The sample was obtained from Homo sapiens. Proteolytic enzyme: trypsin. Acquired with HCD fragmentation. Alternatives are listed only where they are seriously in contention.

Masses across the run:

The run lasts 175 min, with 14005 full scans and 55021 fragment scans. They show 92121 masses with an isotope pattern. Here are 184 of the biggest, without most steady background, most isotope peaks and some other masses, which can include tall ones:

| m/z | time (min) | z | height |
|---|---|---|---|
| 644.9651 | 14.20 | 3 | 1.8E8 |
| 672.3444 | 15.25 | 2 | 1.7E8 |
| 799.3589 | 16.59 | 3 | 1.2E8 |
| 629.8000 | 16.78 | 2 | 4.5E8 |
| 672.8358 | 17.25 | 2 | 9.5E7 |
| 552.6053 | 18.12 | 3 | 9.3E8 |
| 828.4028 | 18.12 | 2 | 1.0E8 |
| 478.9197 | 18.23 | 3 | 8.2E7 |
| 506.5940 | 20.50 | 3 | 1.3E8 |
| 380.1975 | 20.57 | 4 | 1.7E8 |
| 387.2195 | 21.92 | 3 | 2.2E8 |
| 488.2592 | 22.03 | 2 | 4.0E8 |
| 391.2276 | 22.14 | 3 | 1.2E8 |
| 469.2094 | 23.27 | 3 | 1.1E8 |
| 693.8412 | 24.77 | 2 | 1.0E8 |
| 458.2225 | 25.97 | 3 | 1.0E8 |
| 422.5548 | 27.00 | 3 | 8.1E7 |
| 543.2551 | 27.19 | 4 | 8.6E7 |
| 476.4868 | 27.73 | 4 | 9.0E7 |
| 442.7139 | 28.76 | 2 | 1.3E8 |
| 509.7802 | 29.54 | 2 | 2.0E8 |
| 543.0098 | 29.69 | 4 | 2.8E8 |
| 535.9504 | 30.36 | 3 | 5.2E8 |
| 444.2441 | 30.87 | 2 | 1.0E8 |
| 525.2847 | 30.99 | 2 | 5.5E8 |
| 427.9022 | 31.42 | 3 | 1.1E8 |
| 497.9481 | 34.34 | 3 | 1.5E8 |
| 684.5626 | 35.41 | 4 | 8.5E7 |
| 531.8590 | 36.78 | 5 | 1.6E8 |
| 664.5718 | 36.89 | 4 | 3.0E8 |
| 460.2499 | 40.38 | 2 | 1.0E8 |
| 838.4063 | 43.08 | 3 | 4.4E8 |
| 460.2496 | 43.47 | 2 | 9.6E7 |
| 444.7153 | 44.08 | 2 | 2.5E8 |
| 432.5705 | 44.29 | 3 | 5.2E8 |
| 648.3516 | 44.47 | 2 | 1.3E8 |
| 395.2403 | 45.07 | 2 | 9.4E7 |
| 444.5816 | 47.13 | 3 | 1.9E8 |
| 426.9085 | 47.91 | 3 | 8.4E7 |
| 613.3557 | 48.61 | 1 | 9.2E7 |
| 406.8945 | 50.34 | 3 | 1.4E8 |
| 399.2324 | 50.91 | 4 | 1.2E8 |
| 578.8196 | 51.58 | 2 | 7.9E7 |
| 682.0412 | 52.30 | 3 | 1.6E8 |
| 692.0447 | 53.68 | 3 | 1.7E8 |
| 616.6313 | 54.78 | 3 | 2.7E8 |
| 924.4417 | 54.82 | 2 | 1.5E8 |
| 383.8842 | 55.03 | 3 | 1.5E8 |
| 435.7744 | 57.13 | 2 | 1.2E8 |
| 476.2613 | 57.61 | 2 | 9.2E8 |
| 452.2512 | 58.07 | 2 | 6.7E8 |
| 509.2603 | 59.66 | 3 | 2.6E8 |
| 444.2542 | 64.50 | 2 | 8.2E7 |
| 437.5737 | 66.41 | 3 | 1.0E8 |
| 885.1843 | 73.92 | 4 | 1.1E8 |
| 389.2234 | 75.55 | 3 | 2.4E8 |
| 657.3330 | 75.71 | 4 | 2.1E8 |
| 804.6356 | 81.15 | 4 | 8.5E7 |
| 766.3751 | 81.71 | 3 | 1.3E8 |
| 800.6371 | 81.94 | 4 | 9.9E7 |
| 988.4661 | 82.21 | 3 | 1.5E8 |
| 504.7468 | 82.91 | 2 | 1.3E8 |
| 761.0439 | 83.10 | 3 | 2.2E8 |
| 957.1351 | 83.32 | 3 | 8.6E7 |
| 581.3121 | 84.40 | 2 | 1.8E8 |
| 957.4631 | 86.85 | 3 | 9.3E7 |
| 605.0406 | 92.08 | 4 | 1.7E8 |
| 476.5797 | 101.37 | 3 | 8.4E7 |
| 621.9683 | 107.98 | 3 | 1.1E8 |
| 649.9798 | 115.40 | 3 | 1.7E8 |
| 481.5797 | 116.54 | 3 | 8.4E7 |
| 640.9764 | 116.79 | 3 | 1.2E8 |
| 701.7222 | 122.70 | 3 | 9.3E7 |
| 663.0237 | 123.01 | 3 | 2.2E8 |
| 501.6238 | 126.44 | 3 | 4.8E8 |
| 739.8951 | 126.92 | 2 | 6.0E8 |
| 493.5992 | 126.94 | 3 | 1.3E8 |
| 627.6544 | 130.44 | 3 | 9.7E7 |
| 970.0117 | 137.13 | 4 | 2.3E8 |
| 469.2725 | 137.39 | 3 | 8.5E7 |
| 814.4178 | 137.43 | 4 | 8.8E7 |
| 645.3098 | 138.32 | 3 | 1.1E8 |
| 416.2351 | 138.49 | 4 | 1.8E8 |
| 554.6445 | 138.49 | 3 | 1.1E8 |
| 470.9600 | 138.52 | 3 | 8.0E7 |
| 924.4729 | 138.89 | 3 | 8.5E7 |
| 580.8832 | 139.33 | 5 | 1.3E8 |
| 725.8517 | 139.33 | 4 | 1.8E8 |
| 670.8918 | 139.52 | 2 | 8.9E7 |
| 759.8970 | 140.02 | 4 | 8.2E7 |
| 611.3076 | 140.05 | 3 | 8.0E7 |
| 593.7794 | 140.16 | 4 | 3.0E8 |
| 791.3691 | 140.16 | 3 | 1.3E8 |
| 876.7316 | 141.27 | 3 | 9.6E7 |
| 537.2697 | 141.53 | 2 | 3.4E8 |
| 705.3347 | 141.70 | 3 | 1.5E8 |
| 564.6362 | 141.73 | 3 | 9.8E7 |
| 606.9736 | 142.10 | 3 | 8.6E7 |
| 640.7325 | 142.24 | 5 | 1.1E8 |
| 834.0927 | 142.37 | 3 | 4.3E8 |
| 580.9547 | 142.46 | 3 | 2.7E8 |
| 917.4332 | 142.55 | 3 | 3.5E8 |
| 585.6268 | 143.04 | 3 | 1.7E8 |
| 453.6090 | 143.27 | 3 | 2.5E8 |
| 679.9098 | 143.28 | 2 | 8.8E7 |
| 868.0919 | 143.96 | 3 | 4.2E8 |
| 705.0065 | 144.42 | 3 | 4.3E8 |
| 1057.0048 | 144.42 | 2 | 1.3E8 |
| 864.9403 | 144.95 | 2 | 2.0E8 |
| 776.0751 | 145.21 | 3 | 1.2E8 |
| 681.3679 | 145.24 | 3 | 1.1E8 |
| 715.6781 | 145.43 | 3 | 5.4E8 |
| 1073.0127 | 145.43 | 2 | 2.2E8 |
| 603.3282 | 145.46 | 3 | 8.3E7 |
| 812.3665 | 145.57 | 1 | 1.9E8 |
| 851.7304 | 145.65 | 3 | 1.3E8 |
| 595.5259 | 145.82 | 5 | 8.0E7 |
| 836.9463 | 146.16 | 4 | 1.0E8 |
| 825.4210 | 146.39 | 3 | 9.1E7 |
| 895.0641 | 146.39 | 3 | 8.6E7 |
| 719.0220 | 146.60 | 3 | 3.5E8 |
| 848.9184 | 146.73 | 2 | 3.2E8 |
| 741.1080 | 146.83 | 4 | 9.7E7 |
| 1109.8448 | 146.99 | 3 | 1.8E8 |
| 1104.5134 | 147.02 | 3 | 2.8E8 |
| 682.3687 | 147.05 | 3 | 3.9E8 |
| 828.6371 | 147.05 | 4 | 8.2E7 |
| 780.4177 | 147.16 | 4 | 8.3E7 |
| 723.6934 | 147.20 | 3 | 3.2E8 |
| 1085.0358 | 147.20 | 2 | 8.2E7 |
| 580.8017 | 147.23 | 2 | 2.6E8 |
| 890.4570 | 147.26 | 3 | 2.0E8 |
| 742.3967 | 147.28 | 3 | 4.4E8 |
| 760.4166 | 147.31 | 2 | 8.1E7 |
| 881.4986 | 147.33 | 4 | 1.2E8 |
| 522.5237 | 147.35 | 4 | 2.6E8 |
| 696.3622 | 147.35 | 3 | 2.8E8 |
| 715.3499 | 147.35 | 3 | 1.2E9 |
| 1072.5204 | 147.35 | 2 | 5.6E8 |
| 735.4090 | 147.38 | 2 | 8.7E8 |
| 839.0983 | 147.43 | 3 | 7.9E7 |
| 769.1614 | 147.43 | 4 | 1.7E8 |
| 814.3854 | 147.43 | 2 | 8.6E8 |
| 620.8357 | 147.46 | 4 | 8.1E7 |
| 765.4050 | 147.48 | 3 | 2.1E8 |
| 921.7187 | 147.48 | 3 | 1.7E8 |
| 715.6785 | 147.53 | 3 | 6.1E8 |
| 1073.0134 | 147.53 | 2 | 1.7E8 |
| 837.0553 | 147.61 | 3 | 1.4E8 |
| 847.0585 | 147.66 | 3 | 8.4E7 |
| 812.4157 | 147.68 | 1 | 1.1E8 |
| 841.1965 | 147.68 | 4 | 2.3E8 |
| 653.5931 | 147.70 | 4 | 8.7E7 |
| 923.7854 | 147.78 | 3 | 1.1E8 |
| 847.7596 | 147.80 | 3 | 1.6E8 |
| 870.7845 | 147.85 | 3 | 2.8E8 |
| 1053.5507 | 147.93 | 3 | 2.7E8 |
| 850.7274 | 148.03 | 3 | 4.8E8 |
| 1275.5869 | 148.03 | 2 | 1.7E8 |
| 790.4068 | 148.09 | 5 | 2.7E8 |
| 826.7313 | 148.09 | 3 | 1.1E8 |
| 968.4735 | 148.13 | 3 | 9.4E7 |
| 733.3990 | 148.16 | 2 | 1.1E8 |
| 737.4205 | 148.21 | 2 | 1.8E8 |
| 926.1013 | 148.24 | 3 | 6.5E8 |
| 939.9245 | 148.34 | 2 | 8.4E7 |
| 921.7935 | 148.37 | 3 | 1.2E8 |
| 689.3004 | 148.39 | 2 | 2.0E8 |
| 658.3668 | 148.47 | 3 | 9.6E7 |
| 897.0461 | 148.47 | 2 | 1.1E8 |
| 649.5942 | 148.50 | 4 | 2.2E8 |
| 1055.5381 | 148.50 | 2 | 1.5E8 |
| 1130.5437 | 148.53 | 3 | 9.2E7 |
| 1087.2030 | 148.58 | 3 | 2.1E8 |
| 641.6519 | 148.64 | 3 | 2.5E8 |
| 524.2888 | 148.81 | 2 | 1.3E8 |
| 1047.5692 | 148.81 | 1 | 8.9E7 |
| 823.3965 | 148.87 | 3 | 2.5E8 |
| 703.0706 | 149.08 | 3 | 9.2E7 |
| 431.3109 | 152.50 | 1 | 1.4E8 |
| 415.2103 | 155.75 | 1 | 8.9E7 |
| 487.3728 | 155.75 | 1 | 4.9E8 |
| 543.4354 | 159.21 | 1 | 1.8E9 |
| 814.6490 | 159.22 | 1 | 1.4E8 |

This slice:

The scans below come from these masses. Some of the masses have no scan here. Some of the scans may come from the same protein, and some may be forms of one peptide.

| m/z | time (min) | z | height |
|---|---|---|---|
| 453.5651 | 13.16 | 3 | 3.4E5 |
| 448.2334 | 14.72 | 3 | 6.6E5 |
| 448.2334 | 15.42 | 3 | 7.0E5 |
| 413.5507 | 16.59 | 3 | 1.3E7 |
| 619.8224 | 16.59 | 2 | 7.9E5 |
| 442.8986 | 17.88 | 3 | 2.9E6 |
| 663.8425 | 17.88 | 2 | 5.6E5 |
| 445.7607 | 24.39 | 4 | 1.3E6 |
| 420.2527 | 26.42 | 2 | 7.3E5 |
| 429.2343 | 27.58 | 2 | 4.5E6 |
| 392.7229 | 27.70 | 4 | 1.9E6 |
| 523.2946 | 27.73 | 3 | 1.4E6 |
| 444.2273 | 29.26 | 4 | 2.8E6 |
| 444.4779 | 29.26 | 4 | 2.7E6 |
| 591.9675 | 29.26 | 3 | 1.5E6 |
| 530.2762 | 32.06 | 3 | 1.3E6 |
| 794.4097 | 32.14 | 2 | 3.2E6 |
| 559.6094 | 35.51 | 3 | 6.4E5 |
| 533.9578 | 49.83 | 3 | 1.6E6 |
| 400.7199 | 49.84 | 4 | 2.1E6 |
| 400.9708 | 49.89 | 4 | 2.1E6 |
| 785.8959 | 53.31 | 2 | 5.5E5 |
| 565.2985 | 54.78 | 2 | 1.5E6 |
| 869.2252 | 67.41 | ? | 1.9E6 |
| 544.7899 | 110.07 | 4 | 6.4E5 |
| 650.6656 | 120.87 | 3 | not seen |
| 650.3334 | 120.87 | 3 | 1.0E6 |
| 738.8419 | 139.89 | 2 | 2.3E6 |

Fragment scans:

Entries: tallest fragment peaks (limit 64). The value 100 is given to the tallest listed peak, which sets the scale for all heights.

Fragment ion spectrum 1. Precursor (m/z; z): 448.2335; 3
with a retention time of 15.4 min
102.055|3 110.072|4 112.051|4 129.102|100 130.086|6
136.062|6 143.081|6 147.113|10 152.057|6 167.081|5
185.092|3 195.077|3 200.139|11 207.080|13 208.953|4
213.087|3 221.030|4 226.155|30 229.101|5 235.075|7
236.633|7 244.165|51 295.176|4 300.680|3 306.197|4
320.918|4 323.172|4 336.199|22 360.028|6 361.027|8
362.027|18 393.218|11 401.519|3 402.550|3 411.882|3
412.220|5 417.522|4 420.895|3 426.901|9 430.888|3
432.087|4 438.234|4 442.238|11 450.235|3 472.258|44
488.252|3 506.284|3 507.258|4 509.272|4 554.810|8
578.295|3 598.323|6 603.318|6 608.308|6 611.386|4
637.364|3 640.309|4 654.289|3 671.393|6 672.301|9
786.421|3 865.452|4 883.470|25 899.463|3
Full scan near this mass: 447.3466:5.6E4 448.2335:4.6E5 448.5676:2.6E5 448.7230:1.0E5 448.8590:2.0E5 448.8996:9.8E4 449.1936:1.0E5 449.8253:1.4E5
What it could be:
- M(ox)SPKPDAKPMPK (99%)
Source protein: Protein piccolo (PCLO, Q9Y6V0)
Peak assignments: 129.102 = y1-H2O, 244.165 = y2, 472.258 = y4, 226.155 = y2-H2O, 883.470 = y8, 336.199 = y6(2+), 207.080 = a2, 442.238 = y8(2+), 200.139 = internal AK, 147.113 = y1, 426.901 = precursor-CH4SO(3+), 672.301 = b6, 554.810 = y10(2+), 235.075 = b2, 236.633 = y4(2+), 130.086 = y1-NH3, 671.393 = y6, 598.323 = y11(2+), 167.081 = internal SP-H2O, 412.220 = internal KPDA, 229.101 = internal PM, 438.234 = internal PKPD, 640.309 = internal PDAKPM, 865.452 = y8-H2O, 509.272 = internal PKPDA, 637.364 = internal PKPDAK, 213.087 = internal PD, 185.092 = internal SP, 300.680 = y5(2+), 654.289 = b6-H2O, 786.421 = y7, 506.284 = y9(2+)

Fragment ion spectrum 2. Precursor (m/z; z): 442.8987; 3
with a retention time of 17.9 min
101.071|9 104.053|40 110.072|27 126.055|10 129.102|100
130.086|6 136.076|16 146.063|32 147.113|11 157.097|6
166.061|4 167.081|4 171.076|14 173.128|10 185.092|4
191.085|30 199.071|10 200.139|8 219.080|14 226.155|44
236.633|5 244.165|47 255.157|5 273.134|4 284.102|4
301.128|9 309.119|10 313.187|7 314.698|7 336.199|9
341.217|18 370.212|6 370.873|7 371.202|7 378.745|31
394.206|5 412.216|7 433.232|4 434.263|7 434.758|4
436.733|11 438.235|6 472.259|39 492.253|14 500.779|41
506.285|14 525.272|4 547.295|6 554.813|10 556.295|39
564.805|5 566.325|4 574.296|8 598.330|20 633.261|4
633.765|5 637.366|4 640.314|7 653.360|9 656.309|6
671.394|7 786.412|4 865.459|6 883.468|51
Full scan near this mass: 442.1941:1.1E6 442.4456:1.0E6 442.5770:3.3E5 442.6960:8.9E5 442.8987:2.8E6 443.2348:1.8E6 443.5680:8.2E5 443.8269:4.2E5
Compared with scan 1, the neutral mass is about 16.00 Da lighter. Shared peaks include that scan's y4(2+), y6, y6(2+), y7, y8, y9(2+), y10(2+) and y11(2+). Moved by the same mass: that scan's b6 to 656.309.
What it could be:
- MSPKPDAKPMPK (90%)
Source protein: Protein piccolo (PCLO, Q9Y6V0)
Peak assignments: 129.102 = y1-H2O, 883.468 = y8, 244.165 = y2, 226.155 = y2-H2O, 104.053 = imm. M, 472.259 = y4, 191.085 = a2, 598.330 = y11(2+), 506.285 = y9(2+), 219.080 = b2, 147.113 = y1, 554.813 = y10(2+), 336.199 = y6(2+), 671.394 = y6, 640.314 = internal PDAKPM, 412.216 = internal KPDA, 313.187 = internal SPK, 438.235 = internal PKPD, 370.212 = y10(3+), 656.309 = b6, 130.086 = y1-NH3, 865.459 = y8-H2O, 236.633 = y4(2+), 433.232 = y8-H2O(2+), 786.412 = y7, 637.366 = internal PKPDAK

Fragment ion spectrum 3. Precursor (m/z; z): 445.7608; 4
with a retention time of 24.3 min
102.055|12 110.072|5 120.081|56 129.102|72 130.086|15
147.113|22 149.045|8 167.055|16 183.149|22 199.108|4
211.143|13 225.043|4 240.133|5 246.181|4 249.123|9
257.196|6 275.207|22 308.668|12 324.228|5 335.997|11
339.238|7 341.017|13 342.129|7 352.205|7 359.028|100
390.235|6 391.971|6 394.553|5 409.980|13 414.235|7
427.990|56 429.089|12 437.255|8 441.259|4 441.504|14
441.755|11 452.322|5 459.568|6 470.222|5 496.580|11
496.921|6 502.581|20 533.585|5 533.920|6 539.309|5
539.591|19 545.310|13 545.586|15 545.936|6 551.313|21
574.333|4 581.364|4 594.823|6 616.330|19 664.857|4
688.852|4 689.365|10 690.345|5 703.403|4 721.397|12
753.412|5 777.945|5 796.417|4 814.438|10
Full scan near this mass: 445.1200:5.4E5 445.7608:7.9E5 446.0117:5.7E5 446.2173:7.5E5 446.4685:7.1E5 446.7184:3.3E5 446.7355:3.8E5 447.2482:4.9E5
What it could be:
- KPLLEEKKPTPEDKK (99%)
Source protein: Protein piccolo (PCLO, Q9Y6V0)
Peak assignments: 129.102 = y1-H2O, 275.207 = y2, 147.113 = y1, 551.313 = y14(3+), 616.330 = y5, 130.086 = y1-NH3, 441.504 = precursor-NH3(4+), 545.310 = b14(3+), 308.668 = y5(2+), 721.397 = y12(2+), 102.055 = imm. E, 441.755 = precursor-NH3(4+)+i, 342.129 = internal PED, 339.238 = b3, 390.235 = y3, 257.196 = y2-H2O, 777.945 = y13(2+), 470.222 = internal PEDK, 753.412 = b13(2+), 452.322 = b4, 324.228 = internal PLL, 581.364 = b5, 796.417 = y7-H2O, 441.259 = precursor-H2O(4+), 574.333 = b10-NH3(2+), 664.857 = y11(2+)

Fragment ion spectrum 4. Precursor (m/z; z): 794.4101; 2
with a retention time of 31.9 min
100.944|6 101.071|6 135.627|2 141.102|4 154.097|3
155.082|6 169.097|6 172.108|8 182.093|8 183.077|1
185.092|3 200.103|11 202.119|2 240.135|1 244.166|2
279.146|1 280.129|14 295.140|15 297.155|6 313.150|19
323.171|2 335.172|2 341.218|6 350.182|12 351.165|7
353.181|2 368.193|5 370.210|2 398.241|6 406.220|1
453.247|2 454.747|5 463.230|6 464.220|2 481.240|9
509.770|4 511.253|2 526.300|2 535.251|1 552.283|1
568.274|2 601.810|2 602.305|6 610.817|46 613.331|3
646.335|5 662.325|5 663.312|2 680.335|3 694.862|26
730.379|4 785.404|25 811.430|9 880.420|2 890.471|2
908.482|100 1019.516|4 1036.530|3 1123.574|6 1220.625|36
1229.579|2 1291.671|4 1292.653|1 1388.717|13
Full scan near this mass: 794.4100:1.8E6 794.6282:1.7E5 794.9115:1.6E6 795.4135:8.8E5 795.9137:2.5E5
What it could be:
- QAPAPSQPPTSQGPPK (99%)
Source protein: Protein piccolo (PCLO, Q9Y6V0)
Peak assignments: 908.482 = y9, 610.817 = y12(2+), 1220.625 = y12, 694.862 = y14(2+), 785.404 = precursor-H2O(2+), 313.150 = internal PSQ, 295.140 = internal PSQ-H2O, 280.129 = b3-NH3, 1388.717 = y14, 350.182 = b4-H2O, 200.103 = b2, 481.240 = internal PAPSQ, 811.430 = y8, 182.093 = b2-H2O, 172.108 = a2, 351.165 = b4-NH3, 297.155 = b3, 602.305 = y12-NH3(2+), 398.241 = y4, 169.097 = internal AP, 1123.574 = y11, 101.071 = a1, 341.218 = y3, 155.082 = internal GP, 454.747 = y9(2+), 662.325 = b7-H2O, 368.193 = b4, 646.335 = y13(2+), 1019.516 = y10-NH3, 509.770 = y10-H2O(2+), 730.379 = y15(2+), 141.102 = internal AP-CO, 1291.671 = y13, 680.335 = b7, 613.331 = y6, 185.092 = internal PS, 323.171 = internal QPP, 890.471 = y9-H2O, 353.181 = internal PAPS, 601.810 = y12-H2O(2+), 526.300 = y5, 568.274 = internal PPTSQG, 1229.579 = b13-H2O, 663.312 = b7-NH3, 511.253 = internal PPTSQ, 244.166 = y2, 183.077 = b2-NH3, 406.220 = y8(2+), 240.135 = internal APA, 552.283 = b6, 535.251 = b6-NH3, 279.146 = b3-H2O

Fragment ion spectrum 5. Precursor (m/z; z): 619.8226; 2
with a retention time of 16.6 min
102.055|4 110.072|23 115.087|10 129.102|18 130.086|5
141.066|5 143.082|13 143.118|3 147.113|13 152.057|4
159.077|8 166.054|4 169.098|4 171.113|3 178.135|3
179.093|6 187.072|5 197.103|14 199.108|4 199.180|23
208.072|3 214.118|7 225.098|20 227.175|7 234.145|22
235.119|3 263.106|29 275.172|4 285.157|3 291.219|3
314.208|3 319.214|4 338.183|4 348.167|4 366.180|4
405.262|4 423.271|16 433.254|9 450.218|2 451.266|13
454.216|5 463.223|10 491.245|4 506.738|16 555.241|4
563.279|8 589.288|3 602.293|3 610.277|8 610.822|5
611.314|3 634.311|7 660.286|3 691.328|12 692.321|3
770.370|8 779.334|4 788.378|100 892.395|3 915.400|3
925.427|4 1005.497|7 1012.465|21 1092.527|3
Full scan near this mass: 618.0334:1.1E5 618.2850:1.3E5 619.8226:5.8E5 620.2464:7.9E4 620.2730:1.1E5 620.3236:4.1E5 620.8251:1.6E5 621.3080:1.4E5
What it could be:
- IISHPGPSSESK (99%)
Source protein: Protein piccolo (PCLO, Q9Y6V0)
Peak assignments: 788.378 = y8, 110.072 = imm. H, 199.180 = a2, 234.145 = y2, 1012.465 = y10, 225.098 = internal SH, 129.102 = y1-H2O, 506.738 = y10(2+), 423.271 = a4, 197.103 = internal SH-CO, 147.113 = y1, 451.266 = b4, 691.328 = y7, 463.223 = y9(2+), 433.254 = b4-H2O, 770.370 = y8-H2O, 563.279 = y11(2+), 1005.497 = b10, 634.311 = y6, 227.175 = b2, 130.086 = y1-NH3, 610.822 = precursor-H2O(2+), 454.216 = y9-H2O(2+), 555.241 = internal PGPSSE, 338.183 = internal ISH, 925.427 = y9, 102.055 = imm. E, 611.314 = precursor-NH3(2+), 1092.527 = b11, 235.119 = internal HP, 314.208 = b3, 450.218 = y4

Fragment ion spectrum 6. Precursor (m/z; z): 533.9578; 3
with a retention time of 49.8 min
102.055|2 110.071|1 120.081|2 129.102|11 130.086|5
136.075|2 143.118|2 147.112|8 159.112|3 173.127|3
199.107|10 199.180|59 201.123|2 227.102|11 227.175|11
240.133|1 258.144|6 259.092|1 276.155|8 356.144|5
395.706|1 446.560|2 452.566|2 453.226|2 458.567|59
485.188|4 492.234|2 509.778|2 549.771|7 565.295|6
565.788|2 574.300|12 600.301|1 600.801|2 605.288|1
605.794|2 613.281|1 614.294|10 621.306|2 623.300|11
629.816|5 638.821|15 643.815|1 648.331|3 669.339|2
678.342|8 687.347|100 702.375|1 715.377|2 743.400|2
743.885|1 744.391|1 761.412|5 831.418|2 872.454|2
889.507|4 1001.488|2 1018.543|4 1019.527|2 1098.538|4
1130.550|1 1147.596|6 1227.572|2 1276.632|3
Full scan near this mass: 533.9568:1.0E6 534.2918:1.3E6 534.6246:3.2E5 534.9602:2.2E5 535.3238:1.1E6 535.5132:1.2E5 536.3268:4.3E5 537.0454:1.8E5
What it could be:
- LIPEEEKIRSEEK (99%)
Source protein: Protein piccolo (PCLO, Q9Y6V0)
Peak assignments: 687.347 = y11(2+), 199.180 = a2, 458.567 = y11(3+), 638.821 = y10(2+), 574.300 = y9(2+), 227.175 = b2, 227.102 = internal PE, 129.102 = y1-H2O, 199.107 = internal PE-CO, 147.112 = y1, 678.342 = y11-H2O(2+), 276.155 = y2, 565.295 = y9-H2O(2+), 1147.596 = y9, 258.144 = y2-H2O, 629.816 = y10-H2O(2+), 761.412 = y6, 356.144 = internal PEE, 130.086 = y1-NH3, 485.188 = internal PEEE, 889.507 = y7, 1018.543 = y8, 648.331 = y5, 1276.632 = y10, 743.400 = y6-H2O, 102.055 = imm. E, 565.788 = y9-NH3(2+), 509.778 = y8(2+), 613.281 = internal PEEEK, 744.391 = y6-NH3, 259.092 = internal EE, 743.885 = y12(2+)

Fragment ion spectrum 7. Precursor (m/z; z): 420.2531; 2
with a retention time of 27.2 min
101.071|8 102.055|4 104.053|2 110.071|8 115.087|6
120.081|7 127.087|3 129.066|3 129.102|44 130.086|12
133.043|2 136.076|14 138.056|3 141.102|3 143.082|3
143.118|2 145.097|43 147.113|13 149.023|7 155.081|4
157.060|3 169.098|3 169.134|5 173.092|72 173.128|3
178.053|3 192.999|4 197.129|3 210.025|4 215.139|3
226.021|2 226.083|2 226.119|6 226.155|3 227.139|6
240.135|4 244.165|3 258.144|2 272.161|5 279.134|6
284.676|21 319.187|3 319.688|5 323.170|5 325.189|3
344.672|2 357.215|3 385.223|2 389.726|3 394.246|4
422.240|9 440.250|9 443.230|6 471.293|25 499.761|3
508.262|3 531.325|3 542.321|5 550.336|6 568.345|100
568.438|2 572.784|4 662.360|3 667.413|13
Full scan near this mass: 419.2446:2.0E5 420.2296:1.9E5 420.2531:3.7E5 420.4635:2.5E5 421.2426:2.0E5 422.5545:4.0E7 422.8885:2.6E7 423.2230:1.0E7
What it could be:
- TAVPPQVK (99%)
Source protein: Protein piccolo (PCLO, Q9Y6V0)
Peak assignments: 568.345 = y5, 173.092 = b2, 129.102 = y1-H2O, 145.097 = a2, 471.293 = y4, 284.676 = y5(2+), 147.113 = y1, 667.413 = y6, 130.086 = y1-NH3, 422.240 = internal VPPQ, 101.071 = imm. Q, 226.119 = internal PQ, 323.170 = internal PPQ, 272.161 = b3, 169.134 = internal VP-CO, 155.081 = b2-H2O, 357.215 = y3-NH3, 197.129 = internal VP, 325.189 = internal PQV, 244.165 = a3

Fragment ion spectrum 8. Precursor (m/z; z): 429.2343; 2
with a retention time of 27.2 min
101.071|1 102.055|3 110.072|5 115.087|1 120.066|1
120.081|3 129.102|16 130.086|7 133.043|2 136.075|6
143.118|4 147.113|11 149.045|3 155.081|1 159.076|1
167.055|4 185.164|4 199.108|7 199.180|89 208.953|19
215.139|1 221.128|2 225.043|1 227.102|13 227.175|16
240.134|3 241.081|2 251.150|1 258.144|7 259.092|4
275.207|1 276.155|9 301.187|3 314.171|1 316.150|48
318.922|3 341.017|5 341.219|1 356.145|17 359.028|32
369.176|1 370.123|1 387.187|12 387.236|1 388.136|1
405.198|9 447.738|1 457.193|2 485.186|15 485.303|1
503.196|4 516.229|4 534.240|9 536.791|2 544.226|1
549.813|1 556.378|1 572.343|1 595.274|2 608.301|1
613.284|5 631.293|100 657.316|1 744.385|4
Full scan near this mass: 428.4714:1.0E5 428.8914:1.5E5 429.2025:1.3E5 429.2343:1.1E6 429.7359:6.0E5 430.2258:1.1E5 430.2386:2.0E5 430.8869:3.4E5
Relative to scan 6, this peptide measures about 742.40 Da lighter. The peaks in common include that scan's b2, y1 and y2. Moved by the same mass, divided by the ion's charge: that scan's y9 to 405.198 (y3 here), y10 to 534.240 (y4 here), y11(2+) to 316.150 (y5(2+) here).
What it could be:
- LIPEEEK (65%)
- LLPEEEK (30%)
Leucine and isoleucine cannot be told apart here.
Source protein: Protein piccolo (PCLO, Q9Y6V0) (or a close relative)
Peak assignments, assuming the first: 631.293 = y5, 199.180 = a2, 316.150 = y5(2+), 356.145 = internal PEE, 129.102 = y1-H2O, 227.175 = b2, 485.186 = internal PEEE, 227.102 = internal PE, 387.187 = y3-H2O, 147.113 = y1, 276.155 = y2, 534.240 = y4, 405.198 = y3, 130.086 = y1-NH3, 258.144 = y2-H2O, 199.108 = internal PE-CO, 613.284 = y5-H2O, 516.229 = y4-H2O, 259.092 = internal EE, 102.055 = imm. E, 241.081 = internal EE-H2O, 388.136 = internal EEE, 370.123 = internal EEE-H2O

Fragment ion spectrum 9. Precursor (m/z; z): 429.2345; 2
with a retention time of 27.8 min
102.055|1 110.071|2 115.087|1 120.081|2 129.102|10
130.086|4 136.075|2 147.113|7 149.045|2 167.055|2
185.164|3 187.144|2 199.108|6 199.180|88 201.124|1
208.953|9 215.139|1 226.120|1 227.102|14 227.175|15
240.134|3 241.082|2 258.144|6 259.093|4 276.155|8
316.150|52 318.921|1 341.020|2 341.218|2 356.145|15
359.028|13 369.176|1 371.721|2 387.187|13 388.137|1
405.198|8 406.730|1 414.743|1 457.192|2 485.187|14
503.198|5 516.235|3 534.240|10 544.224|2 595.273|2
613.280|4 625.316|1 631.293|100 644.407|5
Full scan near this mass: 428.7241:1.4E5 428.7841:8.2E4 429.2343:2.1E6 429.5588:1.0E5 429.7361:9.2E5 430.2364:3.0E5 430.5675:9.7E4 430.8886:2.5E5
Relative to scan 6, this peptide measures about 742.40 Da lighter. The peaks in common include scan 6's b2, y1 and y2. Moved by the same mass, divided by the ion's charge: that scan's y9 to 405.198 (y3 here), y10 to 534.240 (y4 here), y11(2+) to 316.150 (y5(2+) here).
What it could be:
- LIPEEEK (65%)
- LLPEEEK (30%)
Leucine and isoleucine cannot be told apart here.
Source protein: Protein piccolo (PCLO, Q9Y6V0) (or a close relative)
Peak assignments, assuming the first: 631.293 = y5, 199.180 = a2, 316.150 = y5(2+), 356.145 = internal PEE, 227.175 = b2, 227.102 = internal PE, 485.187 = internal PEEE, 387.187 = y3-H2O, 129.102 = y1-H2O, 534.240 = y4, 405.198 = y3, 276.155 = y2, 147.113 = y1, 258.144 = y2-H2O, 199.108 = internal PE-CO, 130.086 = y1-NH3, 259.093 = internal EE, 613.280 = y5-H2O, 516.235 = y4-H2O, 241.082 = internal EE-H2O, 388.137 = internal EEE, 102.055 = imm. E

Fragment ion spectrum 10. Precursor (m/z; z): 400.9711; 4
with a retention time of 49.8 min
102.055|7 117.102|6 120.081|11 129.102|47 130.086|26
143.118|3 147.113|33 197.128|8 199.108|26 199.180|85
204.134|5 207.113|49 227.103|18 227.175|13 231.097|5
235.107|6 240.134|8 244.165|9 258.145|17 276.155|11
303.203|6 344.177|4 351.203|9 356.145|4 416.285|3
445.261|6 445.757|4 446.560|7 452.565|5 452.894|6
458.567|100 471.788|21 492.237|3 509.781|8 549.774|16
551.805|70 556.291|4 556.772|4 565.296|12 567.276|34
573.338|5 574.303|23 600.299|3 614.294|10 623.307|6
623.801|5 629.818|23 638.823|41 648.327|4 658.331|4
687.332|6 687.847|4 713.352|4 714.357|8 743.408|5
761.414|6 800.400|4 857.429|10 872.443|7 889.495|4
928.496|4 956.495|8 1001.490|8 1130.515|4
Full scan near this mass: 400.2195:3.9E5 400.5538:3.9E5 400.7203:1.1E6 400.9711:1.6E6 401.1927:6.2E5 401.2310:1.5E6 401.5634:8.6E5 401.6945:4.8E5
What it could be:
- LIPEEEKIRSEEK selected as M+1 (99%)
Source protein: Protein piccolo (PCLO, Q9Y6V0)
Peak assignments: 458.567 = y11(3+), 199.180 = a2, 129.102 = y1-H2O, 638.823 = y10(2+), 147.113 = y1, 130.086 = y1-NH3, 199.108 = internal PE-CO, 574.303 = y9(2+), 629.818 = y10-H2O(2+), 227.103 = internal PE, 258.145 = y2-H2O, 227.175 = b2, 565.296 = y9-H2O(2+), 276.155 = y2, 509.781 = y8(2+), 102.055 = imm. E, 761.414 = y6, 445.261 = y7(2+), 743.408 = y6-H2O, 648.327 = y5, 356.145 = internal PEE, 344.177 = y11(4+), 492.237 = y4

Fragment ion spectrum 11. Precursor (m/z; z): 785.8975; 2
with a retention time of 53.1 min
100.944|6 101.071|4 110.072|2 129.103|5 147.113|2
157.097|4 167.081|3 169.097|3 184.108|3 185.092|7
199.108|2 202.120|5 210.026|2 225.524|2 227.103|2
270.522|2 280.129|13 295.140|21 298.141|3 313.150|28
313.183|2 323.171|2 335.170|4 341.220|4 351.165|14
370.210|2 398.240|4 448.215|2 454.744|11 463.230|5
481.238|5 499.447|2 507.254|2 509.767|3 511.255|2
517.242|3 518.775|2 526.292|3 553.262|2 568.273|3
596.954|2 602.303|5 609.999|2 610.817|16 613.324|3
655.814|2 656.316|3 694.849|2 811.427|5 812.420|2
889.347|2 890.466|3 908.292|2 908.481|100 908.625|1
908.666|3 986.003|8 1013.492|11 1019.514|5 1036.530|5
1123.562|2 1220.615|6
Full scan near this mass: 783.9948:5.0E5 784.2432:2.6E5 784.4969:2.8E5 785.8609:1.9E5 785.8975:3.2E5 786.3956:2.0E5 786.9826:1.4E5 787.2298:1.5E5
Relative to scan 4, this peptide measures about 17.03 Da lighter. Recurring here: scan 4's y6, y8, y9, y9(2+), y11, y12, y12(2+) and y14(2+). Shifted by that mass: scan 4's b3 to 280.129, b4 to 351.165.
What it could be:
- (pyro)-QAPAPSQPPTSQGPPK (99%)
Source protein: Protein piccolo (PCLO, Q9Y6V0)
Peak assignments: 908.481 = y9, 313.150 = internal PSQ, 295.140 = internal PSQ-H2O, 610.817 = y12(2+), 351.165 = b4, 280.129 = b3, 454.744 = y9(2+), 185.092 = internal PS, 1220.615 = y12, 129.103 = y1-H2O, 811.427 = y8, 481.238 = internal PAPSQ, 1019.514 = y10-NH3, 1036.530 = y10, 602.303 = y12-NH3(2+), 341.220 = y3, 101.071 = imm. Q, 398.240 = y4, 157.097 = internal PS-CO, 517.242 = b6-H2O, 568.273 = internal PPTSQG, 509.767 = y10-H2O(2+), 890.466 = y9-H2O, 526.292 = y5, 167.081 = internal PS-H2O, 613.324 = y6, 169.097 = internal AP, 323.171 = a4, 1123.562 = y11, 147.113 = y1, 518.775 = y10(2+), 694.849 = y14(2+), 507.254 = internal PSQPP, 199.108 = internal PT, 448.215 = b5

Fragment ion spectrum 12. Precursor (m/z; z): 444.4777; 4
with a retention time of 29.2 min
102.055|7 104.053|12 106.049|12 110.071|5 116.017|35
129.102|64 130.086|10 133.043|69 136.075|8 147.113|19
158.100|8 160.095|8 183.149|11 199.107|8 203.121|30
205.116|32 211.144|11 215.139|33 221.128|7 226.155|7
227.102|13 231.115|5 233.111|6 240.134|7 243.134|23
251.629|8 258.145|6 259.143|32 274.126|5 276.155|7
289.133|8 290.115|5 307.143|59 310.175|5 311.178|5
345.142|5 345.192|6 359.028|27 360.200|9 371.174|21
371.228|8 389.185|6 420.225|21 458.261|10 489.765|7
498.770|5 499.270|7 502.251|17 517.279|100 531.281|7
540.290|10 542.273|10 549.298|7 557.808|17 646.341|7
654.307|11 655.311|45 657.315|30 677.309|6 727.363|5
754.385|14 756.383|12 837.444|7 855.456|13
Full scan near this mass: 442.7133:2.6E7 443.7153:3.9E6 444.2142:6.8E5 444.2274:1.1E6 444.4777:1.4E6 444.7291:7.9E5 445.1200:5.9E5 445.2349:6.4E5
What it could be:
- LEKSPKPESTC(cam)PLC(cam)K selected as M+1 (99%)
Source protein: Protein piccolo (PCLO, Q9Y6V0)
Peak assignments: 517.279 = y4, 133.043 = imm. C(cam), 129.102 = y1-H2O, 307.143 = y2, 215.139 = a2, 259.143 = y4(2+), 243.134 = b2, 420.225 = y3, 371.174 = internal C(cam)PL, 147.113 = y1, 540.290 = b10-H2O(2+), 458.261 = b4, 130.086 = y1-NH3, 289.133 = y2-H2O, 371.228 = b3, 549.298 = b10(2+), 489.765 = b9-H2O(2+), 499.270 = y4-H2O, 102.055 = imm. E, 677.309 = y5, 498.770 = b9(2+), 290.115 = y2-NH3

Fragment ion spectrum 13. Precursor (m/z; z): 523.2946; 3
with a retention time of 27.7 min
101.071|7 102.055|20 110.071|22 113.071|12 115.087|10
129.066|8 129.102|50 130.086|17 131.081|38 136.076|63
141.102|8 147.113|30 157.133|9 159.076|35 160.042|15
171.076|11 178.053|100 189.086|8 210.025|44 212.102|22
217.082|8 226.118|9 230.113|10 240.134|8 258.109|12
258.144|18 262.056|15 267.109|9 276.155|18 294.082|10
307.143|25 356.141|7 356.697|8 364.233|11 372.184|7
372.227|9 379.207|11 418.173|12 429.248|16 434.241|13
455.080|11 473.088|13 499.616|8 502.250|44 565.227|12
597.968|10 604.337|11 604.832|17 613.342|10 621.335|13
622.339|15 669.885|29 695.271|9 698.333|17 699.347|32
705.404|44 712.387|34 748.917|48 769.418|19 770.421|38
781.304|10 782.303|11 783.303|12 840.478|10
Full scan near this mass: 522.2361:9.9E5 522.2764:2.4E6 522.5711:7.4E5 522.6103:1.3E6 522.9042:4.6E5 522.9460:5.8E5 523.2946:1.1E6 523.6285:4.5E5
What it could be:
- ASALQEKKPLPEEK (99%)
Source protein: Protein piccolo (PCLO, Q9Y6V0)
Peak assignments: 129.102 = y1-H2O, 748.917 = y13(2+), 502.250 = y4, 705.404 = y12(2+), 131.081 = a2, 159.076 = b2, 712.387 = y6, 147.113 = y1, 669.885 = y11(2+), 212.102 = b3-H2O, 102.055 = imm. E, 276.155 = y2, 258.144 = y2-H2O, 130.086 = y1-NH3, 604.832 = y10-NH3(2+), 604.337 = y10-H2O(2+), 840.478 = y7, 613.342 = y10(2+), 230.113 = b3, 499.616 = y13(3+), 356.697 = y6(2+), 101.071 = imm. Q
Likely also present: IIHEAGYSEEEC(cam)K (3+, m/z 522.24): 307.143 = y2, 364.233 = b3, 565.227 = y4, 621.335 = b6, 781.304 = y6

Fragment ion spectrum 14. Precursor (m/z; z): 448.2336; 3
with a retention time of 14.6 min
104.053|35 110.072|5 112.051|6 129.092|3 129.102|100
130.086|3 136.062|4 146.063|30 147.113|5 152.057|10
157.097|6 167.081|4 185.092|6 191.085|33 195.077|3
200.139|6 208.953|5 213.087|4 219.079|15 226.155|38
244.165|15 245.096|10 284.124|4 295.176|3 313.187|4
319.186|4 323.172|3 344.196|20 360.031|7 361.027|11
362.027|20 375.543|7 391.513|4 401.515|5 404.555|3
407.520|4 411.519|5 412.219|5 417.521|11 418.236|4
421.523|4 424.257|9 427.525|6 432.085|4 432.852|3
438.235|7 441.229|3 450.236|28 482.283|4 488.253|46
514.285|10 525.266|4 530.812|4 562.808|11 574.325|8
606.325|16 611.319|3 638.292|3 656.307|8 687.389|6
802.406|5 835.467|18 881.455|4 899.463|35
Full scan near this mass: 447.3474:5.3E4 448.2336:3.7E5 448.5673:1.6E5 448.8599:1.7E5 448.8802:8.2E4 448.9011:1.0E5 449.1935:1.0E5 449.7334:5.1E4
Against scan 2, the neutral mass is about 16.00 Da heavier. The peaks in common include that scan's b2, b6, y1 and y2. Moved by the same mass, divided by the ion's charge: scan 2's y4 to 488.253, y6 to 687.389, y6(2+) to 344.196, y7 to 802.406, y8 to 899.463.
What it could be:
- MSPKPDAKPM(ox)PK (99%)
Source protein: Protein piccolo (PCLO, Q9Y6V0)
Peak assignments: 129.102 = y1-H2O, 488.253 = y4, 226.155 = y2-H2O, 899.463 = y8, 104.053 = imm. M, 191.085 = a2, 450.236 = y8(2+), 344.196 = y6(2+), 835.467 = y8-CH4SO, 606.325 = y11(2+), 244.165 = y2, 219.079 = b2, 562.808 = y10(2+), 514.285 = y9(2+), 245.096 = internal PM(ox), 424.257 = y4-CH4SO, 656.307 = b6, 574.325 = y11-CH4SO(2+), 438.235 = internal PKPD, 375.543 = y10(3+), 157.097 = internal SP-CO, 200.139 = internal AK, 687.389 = y6, 185.092 = internal SP, 147.113 = y1, 412.219 = internal KPDA, 802.406 = y7, 530.812 = y10-CH4SO(2+), 482.283 = y9-CH4SO(2+), 213.087 = internal PD, 881.455 = y8-H2O, 418.236 = y8-CH4SO(2+), 167.081 = internal SP-H2O, 313.187 = internal SPK, 284.124 = internal PDA, 130.086 = y1-NH3, 404.555 = y11(3+), 638.292 = b6-H2O, 295.176 = internal SPK-H2O, 441.229 = y8-H2O(2+)

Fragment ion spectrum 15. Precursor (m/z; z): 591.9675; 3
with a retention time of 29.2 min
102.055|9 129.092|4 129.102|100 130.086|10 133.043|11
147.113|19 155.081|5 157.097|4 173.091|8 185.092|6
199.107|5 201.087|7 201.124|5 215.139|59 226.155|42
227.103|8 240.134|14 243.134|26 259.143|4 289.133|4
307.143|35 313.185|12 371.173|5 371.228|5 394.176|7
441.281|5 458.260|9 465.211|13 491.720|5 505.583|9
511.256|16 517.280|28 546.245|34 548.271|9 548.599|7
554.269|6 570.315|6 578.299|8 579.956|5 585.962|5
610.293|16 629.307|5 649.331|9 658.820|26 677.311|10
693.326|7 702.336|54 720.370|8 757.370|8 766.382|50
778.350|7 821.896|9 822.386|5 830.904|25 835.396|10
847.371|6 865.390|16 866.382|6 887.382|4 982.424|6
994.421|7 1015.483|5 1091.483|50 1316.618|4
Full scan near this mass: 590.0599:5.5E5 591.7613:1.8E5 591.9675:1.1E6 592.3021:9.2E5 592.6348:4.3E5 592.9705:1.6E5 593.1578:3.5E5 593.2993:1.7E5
What it could be:
- LEKSPKPESTC(cam)PLC(cam)K (99%)
Source protein: Protein piccolo (PCLO, Q9Y6V0)
Peak assignments: 129.102 = y1-H2O, 215.139 = a2, 702.336 = y12(2+), 1091.483 = y9, 766.382 = y13(2+), 226.155 = internal PK, 307.143 = y2, 546.245 = y9(2+), 517.280 = y4, 658.820 = y11(2+), 243.134 = b2, 830.904 = y14(2+), 147.113 = y1, 511.256 = y13(3+), 865.390 = y7, 610.293 = y10(2+), 313.185 = internal KSP, 133.043 = imm. C(cam), 130.086 = y1-NH3, 677.311 = y5, 102.055 = imm. E, 458.260 = b4, 821.896 = y14-H2O(2+), 227.103 = internal PE, 757.370 = y13-H2O(2+), 693.326 = y12-H2O(2+), 778.350 = y6, 554.269 = y14(3+), 847.371 = y7-H2O, 185.092 = internal SP, 441.281 = internal KSPK, 585.962 = precursor-H2O(3+), 371.173 = internal C(cam)PL, 199.107 = internal PE-CO, 629.307 = b11(2+), 371.228 = b3, 822.386 = y14-NH3(2+), 157.097 = internal SP-CO, 259.143 = y4(2+), 289.133 = y2-H2O

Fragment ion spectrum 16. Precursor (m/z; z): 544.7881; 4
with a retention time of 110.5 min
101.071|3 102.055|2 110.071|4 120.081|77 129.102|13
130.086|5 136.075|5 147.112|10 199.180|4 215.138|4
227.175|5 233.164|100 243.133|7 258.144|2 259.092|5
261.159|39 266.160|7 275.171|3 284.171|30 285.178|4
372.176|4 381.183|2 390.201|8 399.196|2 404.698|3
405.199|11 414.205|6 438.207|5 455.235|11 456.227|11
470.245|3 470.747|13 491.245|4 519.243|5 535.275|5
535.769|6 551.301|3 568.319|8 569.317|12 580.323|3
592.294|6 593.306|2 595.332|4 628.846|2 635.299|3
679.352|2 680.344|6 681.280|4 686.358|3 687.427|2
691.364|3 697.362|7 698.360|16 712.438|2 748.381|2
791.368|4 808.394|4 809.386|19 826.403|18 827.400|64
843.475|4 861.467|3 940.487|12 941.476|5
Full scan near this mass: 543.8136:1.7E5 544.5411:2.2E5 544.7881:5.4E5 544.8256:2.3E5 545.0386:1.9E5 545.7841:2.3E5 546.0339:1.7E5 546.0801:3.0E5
What it could be:
- VKETLSMEKIPPMVTTDQK selected as M+1 (90%)
Source protein: Protein piccolo (PCLO, Q9Y6V0)
Peak assignments: 129.102 = y1-H2O, 147.112 = y1, 390.201 = y3, 592.294 = y5, 130.086 = y1-NH3, 491.245 = y4, 101.071 = imm. Q, 580.323 = b10(2+), 275.171 = y2, 691.364 = y6, 102.055 = imm. E, 258.144 = y2-NH3, 628.846 = b11(2+)

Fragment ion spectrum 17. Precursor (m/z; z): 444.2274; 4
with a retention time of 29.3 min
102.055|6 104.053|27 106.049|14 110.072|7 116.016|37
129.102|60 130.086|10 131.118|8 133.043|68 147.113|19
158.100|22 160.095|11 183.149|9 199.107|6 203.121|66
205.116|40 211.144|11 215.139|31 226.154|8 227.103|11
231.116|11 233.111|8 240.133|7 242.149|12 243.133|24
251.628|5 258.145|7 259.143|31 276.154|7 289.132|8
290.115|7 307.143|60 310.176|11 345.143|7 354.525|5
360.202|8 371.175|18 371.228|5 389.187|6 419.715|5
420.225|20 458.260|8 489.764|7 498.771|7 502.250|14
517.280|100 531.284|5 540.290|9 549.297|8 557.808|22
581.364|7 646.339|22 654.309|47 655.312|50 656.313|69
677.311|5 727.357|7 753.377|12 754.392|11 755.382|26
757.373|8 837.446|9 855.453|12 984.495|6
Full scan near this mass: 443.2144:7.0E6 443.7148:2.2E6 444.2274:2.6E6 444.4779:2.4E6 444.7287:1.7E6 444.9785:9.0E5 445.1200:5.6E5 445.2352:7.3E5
The same neutral mass as scan 15, at another charge and at about the same time. Shared peaks include scan 15's b2, b3, b4, y1, y2, y4, y4(2+) and y5.
What it could be:
- LEKSPKPESTC(cam)PLC(cam)K (99%)
Source protein: Protein piccolo (PCLO, Q9Y6V0)
Peak assignments: 517.280 = y4, 133.043 = imm. C(cam), 307.143 = y2, 129.102 = y1-H2O, 215.139 = a2, 259.143 = y4(2+), 243.133 = b2, 420.225 = y3, 147.113 = y1, 371.175 = internal C(cam)PL, 130.086 = y1-NH3, 540.290 = b10-H2O(2+), 458.260 = b4, 757.373 = y13-H2O(2+), 549.297 = b10(2+), 289.132 = y2-H2O, 489.764 = b9-H2O(2+), 498.771 = b9(2+), 290.115 = y2-NH3, 102.055 = imm. E, 677.311 = y5, 371.228 = b3

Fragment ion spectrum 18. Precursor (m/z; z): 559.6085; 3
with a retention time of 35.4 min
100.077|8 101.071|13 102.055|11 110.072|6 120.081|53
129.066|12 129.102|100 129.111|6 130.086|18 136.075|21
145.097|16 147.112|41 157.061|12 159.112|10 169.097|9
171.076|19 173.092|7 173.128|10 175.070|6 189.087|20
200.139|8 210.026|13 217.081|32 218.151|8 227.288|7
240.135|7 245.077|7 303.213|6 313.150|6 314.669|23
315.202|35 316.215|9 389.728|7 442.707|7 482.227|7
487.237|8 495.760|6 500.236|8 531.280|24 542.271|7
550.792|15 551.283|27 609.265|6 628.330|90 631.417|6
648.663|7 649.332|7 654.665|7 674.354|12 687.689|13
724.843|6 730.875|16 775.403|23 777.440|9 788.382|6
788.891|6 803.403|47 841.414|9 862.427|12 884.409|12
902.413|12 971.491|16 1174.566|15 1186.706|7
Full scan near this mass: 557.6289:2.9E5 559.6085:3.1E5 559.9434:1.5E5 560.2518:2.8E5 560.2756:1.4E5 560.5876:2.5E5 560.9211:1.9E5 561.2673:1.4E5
What it could be:
- TDSAKPSQSFPPTGEK (99%)
Source protein: Protein piccolo (PCLO, Q9Y6V0)
Peak assignments: 129.102 = y1-H2O, 628.330 = y6, 120.081 = imm. F, 147.112 = y1, 217.081 = b2, 531.280 = y5, 775.403 = y7, 314.669 = y6(2+), 189.087 = a2, 130.086 = y1-NH3, 730.875 = y14(2+), 1174.566 = y11, 101.071 = imm. Q, 902.413 = b9, 884.409 = b9-H2O, 862.427 = y8, 102.055 = imm. E, 200.139 = internal AK, 487.237 = y9-NH3(2+), 482.227 = internal PPTGE, 442.707 = b9-H2O(2+), 788.382 = y15(2+), 313.150 = internal PSQ

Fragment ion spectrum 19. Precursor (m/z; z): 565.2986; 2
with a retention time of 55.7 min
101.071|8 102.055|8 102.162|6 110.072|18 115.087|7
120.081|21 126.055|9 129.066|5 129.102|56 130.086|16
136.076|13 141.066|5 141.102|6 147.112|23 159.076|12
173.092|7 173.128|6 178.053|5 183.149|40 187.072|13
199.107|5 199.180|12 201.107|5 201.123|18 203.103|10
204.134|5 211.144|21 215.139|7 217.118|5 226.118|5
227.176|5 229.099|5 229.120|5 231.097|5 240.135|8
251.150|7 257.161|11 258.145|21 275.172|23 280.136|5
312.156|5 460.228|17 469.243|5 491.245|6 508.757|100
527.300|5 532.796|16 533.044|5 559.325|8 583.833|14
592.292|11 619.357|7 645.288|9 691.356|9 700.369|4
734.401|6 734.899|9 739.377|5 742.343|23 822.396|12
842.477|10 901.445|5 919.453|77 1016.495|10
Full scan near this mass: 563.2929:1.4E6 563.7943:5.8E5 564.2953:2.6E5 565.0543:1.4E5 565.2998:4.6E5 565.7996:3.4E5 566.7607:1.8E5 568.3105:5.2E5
What it could be:
- IPPMVTTDQK (99%)
Source protein: Protein piccolo (PCLO, Q9Y6V0)
Peak assignments: 508.757 = y9(2+), 919.453 = y8, 129.102 = y1-H2O, 183.149 = a2, 147.112 = y1, 275.172 = y2, 258.145 = y2-NH3, 211.144 = b2, 201.123 = internal VT, 460.228 = y8(2+), 130.086 = y1-NH3, 822.396 = y7, 257.161 = y2-H2O, 592.292 = y5, 1016.495 = y9, 203.103 = internal TT, 691.356 = y6, 645.288 = internal PMVTTD, 101.071 = imm. Q, 491.245 = y4, 173.128 = internal VT-CO, 901.445 = y8-H2O, 201.107 = internal PM-CO, 229.099 = internal PM

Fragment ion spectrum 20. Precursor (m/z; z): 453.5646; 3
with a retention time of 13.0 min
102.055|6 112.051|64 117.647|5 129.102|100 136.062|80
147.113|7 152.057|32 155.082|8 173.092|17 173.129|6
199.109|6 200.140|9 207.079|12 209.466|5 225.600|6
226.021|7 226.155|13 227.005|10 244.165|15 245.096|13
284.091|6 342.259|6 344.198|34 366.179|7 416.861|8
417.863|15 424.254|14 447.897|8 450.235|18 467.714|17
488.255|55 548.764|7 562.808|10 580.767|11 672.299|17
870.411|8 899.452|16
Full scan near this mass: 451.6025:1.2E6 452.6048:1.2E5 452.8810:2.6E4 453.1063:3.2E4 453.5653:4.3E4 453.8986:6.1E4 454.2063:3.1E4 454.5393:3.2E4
Against scan 14, this peptide measures about 15.99 Da heavier. Recurring here: that scan's y1, y2, y4, y6(2+), y8, y8(2+) and y10(2+). Shifted by that mass: that scan's b6 to 672.299.
What it could be:
- M(ox)SPKPDAKPM(ox)PK (99%)
Source protein: Protein piccolo (PCLO, Q9Y6V0)
Peak assignments: 129.102 = y1-H2O, 488.255 = y4, 344.198 = y6(2+), 450.235 = y8(2+), 672.299 = b6, 899.452 = y8, 244.165 = y2, 424.254 = y4-CH4SO, 226.155 = y2-H2O, 207.079 = a2, 562.808 = y10(2+), 147.113 = y1

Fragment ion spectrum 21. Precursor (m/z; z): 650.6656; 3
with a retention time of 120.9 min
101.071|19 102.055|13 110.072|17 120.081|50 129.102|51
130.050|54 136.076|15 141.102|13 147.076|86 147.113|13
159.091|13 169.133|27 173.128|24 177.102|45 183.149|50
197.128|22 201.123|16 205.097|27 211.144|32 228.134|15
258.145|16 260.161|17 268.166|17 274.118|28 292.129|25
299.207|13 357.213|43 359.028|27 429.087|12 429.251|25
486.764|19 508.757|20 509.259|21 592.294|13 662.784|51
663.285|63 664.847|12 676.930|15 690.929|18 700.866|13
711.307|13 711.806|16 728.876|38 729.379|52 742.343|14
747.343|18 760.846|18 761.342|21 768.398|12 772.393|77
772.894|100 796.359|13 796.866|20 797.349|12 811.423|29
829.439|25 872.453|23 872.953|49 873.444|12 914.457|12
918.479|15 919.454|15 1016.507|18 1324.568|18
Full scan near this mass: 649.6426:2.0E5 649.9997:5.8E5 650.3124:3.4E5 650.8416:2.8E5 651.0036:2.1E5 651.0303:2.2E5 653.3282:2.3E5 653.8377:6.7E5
What it could be:
- ETLSMEKIPPMVTTDQK selected as M+2 (85%)
Source protein: Protein piccolo (PCLO, Q9Y6V0)
Peak assignments: 729.379 = b13(2+), 129.102 = y1-H2O, 509.259 = y9(2+)+i, 508.757 = y9(2+), 101.071 = imm. Q, 1016.507 = y9, 258.145 = y2-NH3, 919.454 = y8, 592.294 = y5, 147.113 = y1, 102.055 = a1, 914.457 = b8-H2O

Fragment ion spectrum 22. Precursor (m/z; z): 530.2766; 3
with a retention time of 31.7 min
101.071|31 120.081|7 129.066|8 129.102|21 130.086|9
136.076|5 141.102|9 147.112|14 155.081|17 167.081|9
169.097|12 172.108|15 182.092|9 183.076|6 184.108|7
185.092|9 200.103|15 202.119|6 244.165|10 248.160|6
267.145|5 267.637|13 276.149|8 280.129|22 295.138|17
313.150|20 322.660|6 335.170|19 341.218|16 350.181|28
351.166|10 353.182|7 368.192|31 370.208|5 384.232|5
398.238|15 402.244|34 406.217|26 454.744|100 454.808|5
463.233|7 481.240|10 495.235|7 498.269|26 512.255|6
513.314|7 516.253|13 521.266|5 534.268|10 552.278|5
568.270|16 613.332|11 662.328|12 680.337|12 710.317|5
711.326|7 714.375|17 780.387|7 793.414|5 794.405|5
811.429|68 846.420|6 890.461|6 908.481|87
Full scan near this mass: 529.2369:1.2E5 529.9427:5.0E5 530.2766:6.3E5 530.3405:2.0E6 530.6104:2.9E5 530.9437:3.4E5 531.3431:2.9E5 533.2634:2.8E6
What it could be:
- QAPAPSQPPTSQGPPK selected as M+1 (99%)
Source protein: Protein piccolo (PCLO, Q9Y6V0)
Peak assignments: 454.744 = y9(2+), 908.481 = y9, 811.429 = y8, 368.192 = b4, 101.071 = a1, 350.181 = b4-H2O, 406.217 = y8(2+), 280.129 = b3-NH3, 129.102 = y1-H2O, 313.150 = internal PSQ, 714.375 = y7, 155.081 = internal GP, 295.138 = internal PSQ-H2O, 341.218 = y3, 568.270 = internal PPTSQG, 172.108 = a2, 398.238 = y4, 200.103 = b2, 147.112 = y1, 680.337 = b7, 169.097 = internal AP, 662.328 = b7-H2O, 613.332 = y6, 481.240 = internal PAPSQ, 534.268 = b6-H2O, 351.166 = b4-NH3, 244.165 = y2, 167.081 = internal PS-H2O, 141.102 = internal AP-CO, 185.092 = internal PS, 130.086 = y1-NH3, 182.092 = b2-H2O, 353.182 = internal PAPS, 890.461 = y9-H2O, 183.076 = b2-NH3, 794.405 = y8-NH3, 552.278 = b6, 793.414 = y8-H2O

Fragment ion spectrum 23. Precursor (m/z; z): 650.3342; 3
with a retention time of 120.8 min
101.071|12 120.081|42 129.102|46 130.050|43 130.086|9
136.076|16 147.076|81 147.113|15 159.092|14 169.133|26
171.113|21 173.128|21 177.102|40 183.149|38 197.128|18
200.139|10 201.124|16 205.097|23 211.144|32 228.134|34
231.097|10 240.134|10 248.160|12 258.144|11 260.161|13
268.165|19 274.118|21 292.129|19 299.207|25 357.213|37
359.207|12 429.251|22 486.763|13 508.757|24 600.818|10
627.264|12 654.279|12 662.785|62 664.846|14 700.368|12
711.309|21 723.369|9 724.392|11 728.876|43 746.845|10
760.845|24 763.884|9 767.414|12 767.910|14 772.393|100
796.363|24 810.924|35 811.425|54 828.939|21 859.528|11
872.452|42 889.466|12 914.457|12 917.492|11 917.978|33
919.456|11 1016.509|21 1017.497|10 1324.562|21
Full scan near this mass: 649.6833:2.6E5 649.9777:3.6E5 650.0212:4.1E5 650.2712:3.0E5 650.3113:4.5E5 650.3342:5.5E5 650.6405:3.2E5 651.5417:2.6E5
What it could be:
- ETLSMEKIPPMVTTDQK selected as M+1 (70%)
Source protein: Protein piccolo (PCLO, Q9Y6V0), if the peptide is right
Peak assignments: 129.102 = y1-H2O, 508.757 = y9(2+), 1016.509 = y9, 147.113 = y1, 101.071 = imm. Q, 914.457 = b8-H2O, 919.456 = y8, 258.144 = y2-NH3, 231.097 = b2, 130.086 = y1-NH3

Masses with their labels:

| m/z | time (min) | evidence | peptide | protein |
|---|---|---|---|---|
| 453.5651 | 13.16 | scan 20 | M(ox)SPKPDAKPM(ox)PK | PCLO |
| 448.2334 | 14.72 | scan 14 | MSPKPDAKPM(ox)PK | PCLO |
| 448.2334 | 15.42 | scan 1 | M(ox)SPKPDAKPMPK | PCLO |
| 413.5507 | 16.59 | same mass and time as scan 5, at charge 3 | IISHPGPSSESK | PCLO |
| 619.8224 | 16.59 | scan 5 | IISHPGPSSESK | PCLO |
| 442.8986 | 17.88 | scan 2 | MSPKPDAKPMPK | PCLO |
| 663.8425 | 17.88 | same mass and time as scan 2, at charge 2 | MSPKPDAKPMPK | PCLO |
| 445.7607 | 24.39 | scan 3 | KPLLEEKKPTPEDKK | PCLO |
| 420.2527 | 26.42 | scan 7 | TAVPPQVK | PCLO |
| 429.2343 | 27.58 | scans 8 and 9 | LIPEEEK (I or L uncertain) | PCLO (or a close relative) |
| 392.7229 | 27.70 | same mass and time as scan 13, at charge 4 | ASALQEKKPLPEEK | PCLO |
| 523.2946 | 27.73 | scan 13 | ASALQEKKPLPEEK | PCLO |
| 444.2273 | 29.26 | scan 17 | LEKSPKPESTC(cam)PLC(cam)K | PCLO |
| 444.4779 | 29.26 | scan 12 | LEKSPKPESTC(cam)PLC(cam)K selected as M+1 | PCLO |
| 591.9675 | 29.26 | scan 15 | LEKSPKPESTC(cam)PLC(cam)K | PCLO |
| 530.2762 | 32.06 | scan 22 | QAPAPSQPPTSQGPPK selected as M+1 | PCLO |
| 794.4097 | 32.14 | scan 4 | QAPAPSQPPTSQGPPK | PCLO |
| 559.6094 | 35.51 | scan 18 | TDSAKPSQSFPPTGEK | PCLO |
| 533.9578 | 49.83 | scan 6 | LIPEEEKIRSEEK | PCLO |
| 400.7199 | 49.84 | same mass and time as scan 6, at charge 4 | LIPEEEKIRSEEK | PCLO |
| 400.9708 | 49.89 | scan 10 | LIPEEEKIRSEEK selected as M+1 | PCLO |
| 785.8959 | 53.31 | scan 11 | (pyro)-QAPAPSQPPTSQGPPK | PCLO |
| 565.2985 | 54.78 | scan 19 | IPPMVTTDQK | PCLO |
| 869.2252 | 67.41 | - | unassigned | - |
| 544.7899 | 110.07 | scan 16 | VKETLSMEKIPPMVTTDQK selected as M+1 | PCLO |
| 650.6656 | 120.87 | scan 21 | ETLSMEKIPPMVTTDQK selected as M+2 | PCLO |
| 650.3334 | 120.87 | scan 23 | ETLSMEKIPPMVTTDQK selected as M+1 (uncertain) | PCLO, if the peptide is right |
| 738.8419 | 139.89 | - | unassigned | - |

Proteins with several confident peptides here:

- Scans 1, 2, 3, 4, 5, 6, 7, 8, 9, 10, 11, 12, 13, 14, 15, 16, 17, 18, 19, 20, 21 and 22: 13 peptides of Protein piccolo (PCLO, Q9Y6V0). These scans cover residues 797-812, 830-841, 862-873, 966-981, 1049-1063, 1148-1155, 1176-1194, 1205-1218 and 1220-1247 of its 5142 residues. 1 of the peptides could also come from a close relative. Scan 23 may belong here too.